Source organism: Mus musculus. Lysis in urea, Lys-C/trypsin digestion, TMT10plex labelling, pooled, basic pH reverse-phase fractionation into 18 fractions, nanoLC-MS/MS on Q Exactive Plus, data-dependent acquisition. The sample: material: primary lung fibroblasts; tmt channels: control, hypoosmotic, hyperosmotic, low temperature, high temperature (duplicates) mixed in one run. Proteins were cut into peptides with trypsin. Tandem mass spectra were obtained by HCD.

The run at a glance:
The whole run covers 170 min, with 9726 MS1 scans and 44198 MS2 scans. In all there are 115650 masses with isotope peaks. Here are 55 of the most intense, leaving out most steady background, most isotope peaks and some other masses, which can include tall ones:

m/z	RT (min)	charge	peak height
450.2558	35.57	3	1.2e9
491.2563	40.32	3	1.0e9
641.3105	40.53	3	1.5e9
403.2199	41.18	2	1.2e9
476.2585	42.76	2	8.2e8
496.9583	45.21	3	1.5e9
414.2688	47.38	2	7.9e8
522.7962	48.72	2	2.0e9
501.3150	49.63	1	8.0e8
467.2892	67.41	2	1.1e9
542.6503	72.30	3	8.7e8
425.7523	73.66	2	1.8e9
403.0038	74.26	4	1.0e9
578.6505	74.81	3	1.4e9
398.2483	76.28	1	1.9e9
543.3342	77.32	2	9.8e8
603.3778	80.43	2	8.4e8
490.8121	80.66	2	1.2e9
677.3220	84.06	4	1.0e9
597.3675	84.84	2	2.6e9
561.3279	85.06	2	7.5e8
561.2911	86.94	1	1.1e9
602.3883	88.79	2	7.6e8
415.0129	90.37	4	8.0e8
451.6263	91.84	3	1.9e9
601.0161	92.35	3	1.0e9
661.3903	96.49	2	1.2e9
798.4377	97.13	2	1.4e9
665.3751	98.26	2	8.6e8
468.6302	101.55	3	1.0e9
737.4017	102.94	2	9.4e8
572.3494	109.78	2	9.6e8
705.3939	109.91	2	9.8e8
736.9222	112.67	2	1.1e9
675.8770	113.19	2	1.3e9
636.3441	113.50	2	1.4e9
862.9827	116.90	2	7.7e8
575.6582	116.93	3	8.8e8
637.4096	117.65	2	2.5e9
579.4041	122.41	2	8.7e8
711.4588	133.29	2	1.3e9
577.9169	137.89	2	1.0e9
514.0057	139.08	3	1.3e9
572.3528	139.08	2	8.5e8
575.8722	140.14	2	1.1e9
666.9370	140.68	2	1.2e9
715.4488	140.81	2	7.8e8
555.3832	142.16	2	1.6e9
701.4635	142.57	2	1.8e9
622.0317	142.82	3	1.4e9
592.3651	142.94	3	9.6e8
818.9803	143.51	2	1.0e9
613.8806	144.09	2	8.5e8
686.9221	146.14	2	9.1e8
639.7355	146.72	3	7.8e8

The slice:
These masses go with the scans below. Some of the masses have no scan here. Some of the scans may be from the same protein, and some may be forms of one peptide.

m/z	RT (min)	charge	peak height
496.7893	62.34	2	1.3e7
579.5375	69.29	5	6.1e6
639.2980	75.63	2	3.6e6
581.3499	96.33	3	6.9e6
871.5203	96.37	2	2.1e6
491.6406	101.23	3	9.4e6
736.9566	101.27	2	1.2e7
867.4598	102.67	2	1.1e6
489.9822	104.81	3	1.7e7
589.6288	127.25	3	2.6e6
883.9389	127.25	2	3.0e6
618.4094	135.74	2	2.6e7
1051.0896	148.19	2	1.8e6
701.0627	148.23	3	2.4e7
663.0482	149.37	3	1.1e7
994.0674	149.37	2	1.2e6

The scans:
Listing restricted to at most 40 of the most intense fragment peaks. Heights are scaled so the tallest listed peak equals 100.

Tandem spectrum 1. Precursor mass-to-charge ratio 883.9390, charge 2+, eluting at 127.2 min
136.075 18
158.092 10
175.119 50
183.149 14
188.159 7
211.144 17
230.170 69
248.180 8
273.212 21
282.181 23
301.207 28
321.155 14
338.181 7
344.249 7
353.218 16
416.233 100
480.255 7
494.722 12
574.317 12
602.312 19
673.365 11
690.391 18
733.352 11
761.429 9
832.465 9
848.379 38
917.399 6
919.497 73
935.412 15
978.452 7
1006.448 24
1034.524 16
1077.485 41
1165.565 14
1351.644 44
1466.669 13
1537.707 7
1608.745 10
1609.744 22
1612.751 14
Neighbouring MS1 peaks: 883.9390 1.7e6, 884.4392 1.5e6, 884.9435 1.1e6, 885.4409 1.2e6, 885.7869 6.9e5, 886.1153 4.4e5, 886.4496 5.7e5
Candidate: (tmt)-ADWMDSAAPLAAYR
Chance of being right: 99%
Source protein: Peroxisomal acyl-coenzyme A oxidase 3 (Acox3, Q9EPL9)
Fragment ions: Y immonium 136.075, y1-NH3+ 158.092, y1+ 175.119, internal PL-CO 183.149, internal PL 211.144, cleaved tag 230.170, a1+ 273.212, internal APL 282.181, b1+ 301.207, y2-NH3+ 321.155, y2+ 338.181, internal AAPL 353.218, b2+ 416.233, y4+ 480.255, a3+ 574.317, b3+ 602.312, y6-NH3+ 673.365, y6+ 690.391, b4+ 733.352, y7+ 761.429, y8+ 832.465, b5+ 848.379, b6-H2O+ 917.399, y9+ 919.497, b6+ 935.412, a7+ 978.452, b7+ 1006.448, y10+ 1034.524, b8+ 1077.485, y11+ 1165.565, y12+ 1351.644, y13+ 1466.669

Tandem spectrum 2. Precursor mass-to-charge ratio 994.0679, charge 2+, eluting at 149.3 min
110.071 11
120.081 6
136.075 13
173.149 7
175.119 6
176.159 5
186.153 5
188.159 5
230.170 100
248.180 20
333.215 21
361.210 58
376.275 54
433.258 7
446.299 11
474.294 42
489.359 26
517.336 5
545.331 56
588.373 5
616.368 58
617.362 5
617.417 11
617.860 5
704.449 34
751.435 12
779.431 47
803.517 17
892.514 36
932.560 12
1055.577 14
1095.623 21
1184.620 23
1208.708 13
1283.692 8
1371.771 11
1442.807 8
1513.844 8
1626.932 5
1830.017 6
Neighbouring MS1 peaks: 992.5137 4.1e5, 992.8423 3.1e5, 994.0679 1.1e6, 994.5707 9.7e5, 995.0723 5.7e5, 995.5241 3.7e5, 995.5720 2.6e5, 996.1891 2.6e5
Candidate: (tmt)-MLAAYLYEVSQLK(tmt)
Chance of being right: 99%
Source protein: Cytosolic non-specific dipeptidase (Cndp2, Q9D1A2)
Fragment ions: Y immonium 136.075, cleaved tag 230.170, a1+ 333.215, b1+ 361.210, y1+ 376.275, a2+ 446.299, b2+ 474.294, y2+ 489.359, a3+ 517.336, b3+ 545.331, a4+ 588.373, b4+ 616.368, y3+ 617.417, y4+ 704.449, a5+ 751.435, b5+ 779.431, y5+ 803.517, b6+ 892.514, y6+ 932.560, b7+ 1055.577, y7+ 1095.623, b8+ 1184.620, y8+ 1208.708, b9+ 1283.692, y9+ 1371.771, y10+ 1442.807, y11+ 1513.844, y12+ 1626.932

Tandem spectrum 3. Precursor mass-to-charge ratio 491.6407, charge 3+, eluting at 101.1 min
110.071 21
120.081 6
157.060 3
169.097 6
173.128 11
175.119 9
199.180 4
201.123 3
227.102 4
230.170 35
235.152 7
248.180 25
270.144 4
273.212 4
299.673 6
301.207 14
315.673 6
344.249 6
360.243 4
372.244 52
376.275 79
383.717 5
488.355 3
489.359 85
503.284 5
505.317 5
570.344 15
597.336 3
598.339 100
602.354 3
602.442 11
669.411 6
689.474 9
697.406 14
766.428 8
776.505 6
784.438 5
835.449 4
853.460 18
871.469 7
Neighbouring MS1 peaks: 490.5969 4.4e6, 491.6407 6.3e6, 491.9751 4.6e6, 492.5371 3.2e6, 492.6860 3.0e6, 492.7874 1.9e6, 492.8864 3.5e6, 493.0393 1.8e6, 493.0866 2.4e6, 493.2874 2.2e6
Candidate: (tmt)-AAPEVSSIIK(tmt)
Chance of being right: 99%
Source protein: ADP-ribosylation factor GTPase-activating protein 3 (Arfgap3, Q9D8S3)
Fragment ions: internal AP 169.097, internal SI-CO 173.128, internal SI 201.123, internal PE 227.102, cleaved tag 230.170, a1+ 273.212, b1+ 301.207, a2+ 344.249, b2+ 372.244, y1+ 376.275, y2+ 489.359, a4+ 570.344, b4+ 598.339, y3+ 602.442, a5+ 669.411, y4+ 689.474, b5+ 697.406, b6-H2O+ 766.428, y5+ 776.505, b6+ 784.438, b7-H2O+ 853.460, b7+ 871.469

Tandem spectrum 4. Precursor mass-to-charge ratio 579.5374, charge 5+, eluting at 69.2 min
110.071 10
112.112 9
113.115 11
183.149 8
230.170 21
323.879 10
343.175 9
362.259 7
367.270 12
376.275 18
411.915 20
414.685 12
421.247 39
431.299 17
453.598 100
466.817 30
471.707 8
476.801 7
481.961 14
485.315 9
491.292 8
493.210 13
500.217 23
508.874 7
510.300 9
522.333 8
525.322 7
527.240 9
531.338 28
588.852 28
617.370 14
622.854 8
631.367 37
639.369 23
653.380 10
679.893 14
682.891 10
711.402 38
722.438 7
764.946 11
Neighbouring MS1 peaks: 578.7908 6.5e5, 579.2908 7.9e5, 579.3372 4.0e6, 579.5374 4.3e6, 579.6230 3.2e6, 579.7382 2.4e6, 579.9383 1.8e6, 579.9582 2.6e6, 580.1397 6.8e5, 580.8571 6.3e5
Candidate: (tmt)-RK(tmt)PEYEPIGSTDEAQK(tmt)K(tmt) via the M+1 peak
Chance of being right: 99%
Source protein: ADP-ribosylation factor GTPase-activating protein 3 (Arfgap3, Q9D8S3)
Fragment ions: cleaved tag 230.170, b4+++ 323.879, y2++ 367.270, y1+ 376.275, b6+++ 421.247, y3++ 431.299, b7+++ 453.598, y4++ 466.817, b4-NH3++ 476.801, b4++ 485.315, b8+++ 491.292, b9+++ 510.300, y5-H2O++ 522.333, y5++ 531.338, y6++ 588.852, b6-NH3++ 622.854, b6++ 631.367, y7++ 639.369, b7++ 679.893, y8++ 682.891, y9++ 711.402, b9++ 764.946

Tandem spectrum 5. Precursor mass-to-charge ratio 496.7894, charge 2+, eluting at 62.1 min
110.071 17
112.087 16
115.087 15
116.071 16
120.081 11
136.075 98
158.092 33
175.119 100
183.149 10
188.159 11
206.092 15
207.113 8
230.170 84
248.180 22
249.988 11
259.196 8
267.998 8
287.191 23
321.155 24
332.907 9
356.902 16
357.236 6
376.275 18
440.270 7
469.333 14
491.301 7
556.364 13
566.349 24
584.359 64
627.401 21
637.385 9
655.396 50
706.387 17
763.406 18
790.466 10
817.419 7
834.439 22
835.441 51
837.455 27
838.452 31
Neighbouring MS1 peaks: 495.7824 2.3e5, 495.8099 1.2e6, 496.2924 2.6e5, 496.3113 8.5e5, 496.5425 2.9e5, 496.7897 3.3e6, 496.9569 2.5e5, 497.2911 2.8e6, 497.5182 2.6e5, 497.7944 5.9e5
Candidate: (tmt)-GPLSAYR
Chance of being right: 95%
Source protein: Peroxisomal acyl-coenzyme A oxidase 3 (Acox3, Q9EPL9)
Fragment ions: R-NH3 immonium 112.087, Y immonium 136.075, y1-NH3+ 158.092, y1+ 175.119, cleaved tag 230.170, a1+ 259.196, b1+ 287.191, y2-NH3+ 321.155, a3+ 469.333, a4+ 556.364, b4-H2O+ 566.349, b4+ 584.359, a5+ 627.401, b5-H2O+ 637.385, b5+ 655.396, y6+ 706.387

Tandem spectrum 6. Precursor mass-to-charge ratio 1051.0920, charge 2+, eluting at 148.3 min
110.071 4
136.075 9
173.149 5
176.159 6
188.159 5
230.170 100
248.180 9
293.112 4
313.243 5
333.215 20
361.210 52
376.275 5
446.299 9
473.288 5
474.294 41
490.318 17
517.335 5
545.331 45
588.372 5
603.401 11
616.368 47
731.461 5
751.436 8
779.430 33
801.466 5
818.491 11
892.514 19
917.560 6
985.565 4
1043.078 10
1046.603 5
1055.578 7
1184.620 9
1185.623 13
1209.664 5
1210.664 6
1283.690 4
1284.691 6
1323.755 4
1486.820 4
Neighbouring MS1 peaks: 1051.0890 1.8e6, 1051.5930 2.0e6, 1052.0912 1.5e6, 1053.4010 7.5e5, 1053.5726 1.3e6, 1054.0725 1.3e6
Against scan 2, this peptide measures about 114.05 Da heavier. The peaks in common include that scan's b2+, b3+, b4+, b5+, b6+, b7+, b8+ and b9+. Shifted by that mass: scan 2's y1+ to 490.318 (y2+ here), y2+ to 603.401 (y3+ here), y3+ to 731.461 (y4+ here), y4+ to 818.491 (y5+ here), y5+ to 917.560 (y6+ here).
Candidate: (tmt)-MLAAYLYEVSQLK(tmt)N
Chance of being right: 99%
Source protein: Cytosolic non-specific dipeptidase (Cndp2, Q9D1A2)
Fragment ions: Y immonium 136.075, cleaved tag 230.170, internal YE 293.112, a1+ 333.215, b1+ 361.210, a2+ 446.299, y2-NH3+ 473.288, b2+ 474.294, y2+ 490.318, a3+ 517.335, b3+ 545.331, a4+ 588.372, y3+ 603.401, b4+ 616.368, y4+ 731.461, a5+ 751.436, b5+ 779.430, y5-NH3+ 801.466, y5+ 818.491, b6+ 892.514, y6+ 917.560, y7+ 1046.603, b7+ 1055.578, b8+ 1184.620, b8+ iso1 1185.623, y8+ 1209.664, y8+ iso1 1210.664, b9+ 1283.690, b9+ iso1 1284.691

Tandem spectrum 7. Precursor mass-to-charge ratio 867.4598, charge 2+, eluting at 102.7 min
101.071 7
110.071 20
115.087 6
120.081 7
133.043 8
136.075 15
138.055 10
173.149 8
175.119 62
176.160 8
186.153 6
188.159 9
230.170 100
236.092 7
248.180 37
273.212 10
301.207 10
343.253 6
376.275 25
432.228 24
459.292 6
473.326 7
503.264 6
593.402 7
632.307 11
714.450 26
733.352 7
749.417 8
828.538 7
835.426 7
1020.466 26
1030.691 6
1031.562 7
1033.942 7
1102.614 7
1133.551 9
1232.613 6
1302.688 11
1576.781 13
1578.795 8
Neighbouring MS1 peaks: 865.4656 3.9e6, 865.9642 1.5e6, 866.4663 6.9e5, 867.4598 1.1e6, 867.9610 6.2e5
Candidate: (tmt)-SDAETATDLVVLDR
Chance of being right: 99%
Source protein: Endoribonuclease Dicer (Dicer1, Q8R418)
Fragment ions: y1+ 175.119, cleaved tag 230.170, b2+ 432.228, b3+ 503.264, b4+ 632.307, y6+ 714.450, b5+ 733.352, b8+ 1020.466, y10+ 1102.614, b9+ 1133.551, b10+ 1232.613, y12+ 1302.688

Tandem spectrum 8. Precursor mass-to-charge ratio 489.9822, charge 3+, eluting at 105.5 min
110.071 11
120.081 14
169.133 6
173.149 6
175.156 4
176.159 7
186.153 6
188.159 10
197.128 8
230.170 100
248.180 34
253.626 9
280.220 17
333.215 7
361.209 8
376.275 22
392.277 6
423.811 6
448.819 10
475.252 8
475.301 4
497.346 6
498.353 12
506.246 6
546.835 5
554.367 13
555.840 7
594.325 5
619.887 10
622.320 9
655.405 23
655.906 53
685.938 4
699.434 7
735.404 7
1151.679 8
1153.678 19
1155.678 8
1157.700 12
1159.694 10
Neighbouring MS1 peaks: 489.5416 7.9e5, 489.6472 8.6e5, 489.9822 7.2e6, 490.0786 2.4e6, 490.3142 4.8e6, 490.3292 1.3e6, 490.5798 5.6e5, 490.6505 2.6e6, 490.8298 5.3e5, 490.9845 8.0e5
Candidate: none found

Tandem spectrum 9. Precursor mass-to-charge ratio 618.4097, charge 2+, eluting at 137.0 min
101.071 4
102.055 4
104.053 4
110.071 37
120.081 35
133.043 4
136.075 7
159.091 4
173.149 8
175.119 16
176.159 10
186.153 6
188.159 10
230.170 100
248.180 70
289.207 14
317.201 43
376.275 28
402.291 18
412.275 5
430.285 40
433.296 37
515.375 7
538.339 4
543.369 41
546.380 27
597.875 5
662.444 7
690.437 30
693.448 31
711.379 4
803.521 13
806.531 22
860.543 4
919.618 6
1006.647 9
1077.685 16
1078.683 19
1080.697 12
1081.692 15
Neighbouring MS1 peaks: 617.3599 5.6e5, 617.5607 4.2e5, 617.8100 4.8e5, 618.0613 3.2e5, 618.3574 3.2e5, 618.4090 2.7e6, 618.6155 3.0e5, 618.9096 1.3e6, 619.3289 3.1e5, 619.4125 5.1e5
Candidate: (tmt)-SLLFLGK(tmt)
Chance of being right: 65%
Close rivals: (tmt)-SLFLLGK(tmt), 10%; another sequence or form, 25%
Fragment ions under the best match: F immonium 120.081, cleaved tag 230.170, a1+ 289.207, b1+ 317.201, y1+ 376.275, a2+ 402.291, b2-H2O+ 412.275, b2+ 430.285, y2+ 433.296, a3+ 515.375, b3+ 543.369, y3+ 546.380, a4+ 662.444, b4+ 690.437, y4+ 693.448, b5+ 803.521, y5+ 806.531, b6+ 860.543, y6+ 919.618

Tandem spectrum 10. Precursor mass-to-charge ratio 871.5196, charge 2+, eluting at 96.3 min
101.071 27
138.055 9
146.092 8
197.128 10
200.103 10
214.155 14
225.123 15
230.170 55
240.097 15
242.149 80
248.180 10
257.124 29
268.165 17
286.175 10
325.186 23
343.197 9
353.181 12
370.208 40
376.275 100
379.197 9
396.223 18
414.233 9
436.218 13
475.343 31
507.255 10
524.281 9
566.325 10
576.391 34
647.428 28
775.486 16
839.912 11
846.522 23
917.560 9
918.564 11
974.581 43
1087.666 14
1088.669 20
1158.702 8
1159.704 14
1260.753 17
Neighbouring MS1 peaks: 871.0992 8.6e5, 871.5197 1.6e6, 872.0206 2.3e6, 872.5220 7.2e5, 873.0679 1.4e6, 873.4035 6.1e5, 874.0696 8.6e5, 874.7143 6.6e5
Candidate: IQQLTALGAAQATVK(tmt)
Chance of being right: 99%
Source protein: Prefoldin subunit 5 (Pfdn5, Q9WU28)
Fragment ions: Q immonium 101.071, internal AQ 200.103, a2+ 214.155, b2-NH3+ 225.123, cleaved tag 230.170, b2+ 242.149, internal QQ 257.124, internal LTA-H2O 268.165, internal LTA 286.175, internal QLT-H2O 325.186, internal QLT 343.197, b3-NH3+ 353.181, b3+ 370.208, y1+ 376.275, internal QLTA 414.233, y2+ 475.343, b5-H2O+ 566.325, y3+ 576.391, y4+ 647.428, y5+ 775.486, y6+ 846.522, y7+ 917.560, y8+ 974.581, y9+ 1087.666, y10+ 1158.702

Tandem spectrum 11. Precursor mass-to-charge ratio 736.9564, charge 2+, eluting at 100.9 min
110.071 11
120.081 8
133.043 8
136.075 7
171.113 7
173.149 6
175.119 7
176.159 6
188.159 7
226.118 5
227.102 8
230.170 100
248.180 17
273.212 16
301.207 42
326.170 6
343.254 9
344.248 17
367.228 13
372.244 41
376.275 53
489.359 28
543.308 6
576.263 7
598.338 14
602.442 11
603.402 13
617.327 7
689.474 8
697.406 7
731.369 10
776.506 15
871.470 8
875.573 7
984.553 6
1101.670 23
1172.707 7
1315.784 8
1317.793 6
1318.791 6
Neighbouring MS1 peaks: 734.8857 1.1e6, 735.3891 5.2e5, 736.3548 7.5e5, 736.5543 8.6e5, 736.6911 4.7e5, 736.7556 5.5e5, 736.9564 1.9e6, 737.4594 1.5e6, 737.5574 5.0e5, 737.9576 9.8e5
The same neutral mass as scan 3, at another charge and at about the same time. The peaks in common include scan 3's b4+, b5+, b7+, y1+, y2+, y3+, y4+ and y5+.
Candidate: (tmt)-AAPEVSSIIK(tmt)
Chance of being right: 99%
Source protein: ADP-ribosylation factor GTPase-activating protein 3 (Arfgap3, Q9D8S3)
Fragment ions: internal PE 227.102, cleaved tag 230.170, a1+ 273.212, b1+ 301.207, internal PEV 326.170, a2+ 344.248, b2+ 372.244, y1+ 376.275, y2+ 489.359, b4+ 598.338, y3+ 602.442, y4+ 689.474, b5+ 697.406, y5+ 776.506, b7+ 871.470, y6+ 875.573, b8+ 984.553, y8+ 1101.670, y9+ 1172.707

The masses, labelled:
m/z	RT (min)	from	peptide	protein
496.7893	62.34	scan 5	(tmt)-GPLSAYR	Acox3
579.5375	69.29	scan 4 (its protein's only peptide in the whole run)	(tmt)-RK(tmt)PEYEPIGSTDEAQK(tmt)K(tmt) via the M+1 peak	Arfgap3 (rests on one peptide)
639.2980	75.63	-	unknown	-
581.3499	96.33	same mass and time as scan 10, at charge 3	IQQLTALGAAQATVK(tmt)	Pfdn5
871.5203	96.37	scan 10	IQQLTALGAAQATVK(tmt)	Pfdn5
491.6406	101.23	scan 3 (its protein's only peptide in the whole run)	(tmt)-AAPEVSSIIK(tmt)	Arfgap3 (rests on one peptide)
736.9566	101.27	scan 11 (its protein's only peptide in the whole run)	(tmt)-AAPEVSSIIK(tmt)	Arfgap3 (rests on one peptide)
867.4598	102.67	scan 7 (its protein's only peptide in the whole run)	(tmt)-SDAETATDLVVLDR	Dicer1 (rests on one peptide)
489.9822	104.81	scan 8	unknown	-
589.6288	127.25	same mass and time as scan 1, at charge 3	(tmt)-ADWMDSAAPLAAYR	Acox3
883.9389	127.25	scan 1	(tmt)-ADWMDSAAPLAAYR	Acox3
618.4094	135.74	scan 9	(tmt)-SLLFLGK(tmt) (uncertain)	-
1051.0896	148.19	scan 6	(tmt)-MLAAYLYEVSQLK(tmt)N	Cndp2
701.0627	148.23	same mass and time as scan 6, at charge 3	(tmt)-MLAAYLYEVSQLK(tmt)N	Cndp2
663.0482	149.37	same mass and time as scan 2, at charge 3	(tmt)-MLAAYLYEVSQLK(tmt)	Cndp2
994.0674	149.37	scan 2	(tmt)-MLAAYLYEVSQLK(tmt)	Cndp2

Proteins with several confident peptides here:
- Scans 1 and 5: 2 peptides of Peroxisomal acyl-coenzyme A oxidase 3 (Acox3, Q9EPL9). These scans cover residues 19-25 and 506-519 of its 700 residues.
- Scans 2 and 6: 2 peptides of Cytosolic non-specific dipeptidase (Cndp2, Q9D1A2). These scans cover residues 462-475 of its 475 residues.
- Scans 3, 4 and 11: 2 peptides of ADP-ribosylation factor GTPase-activating protein 3 (Arfgap3, Q9D8S3). These scans cover residues 206-215 and 411-427 of its 523 residues.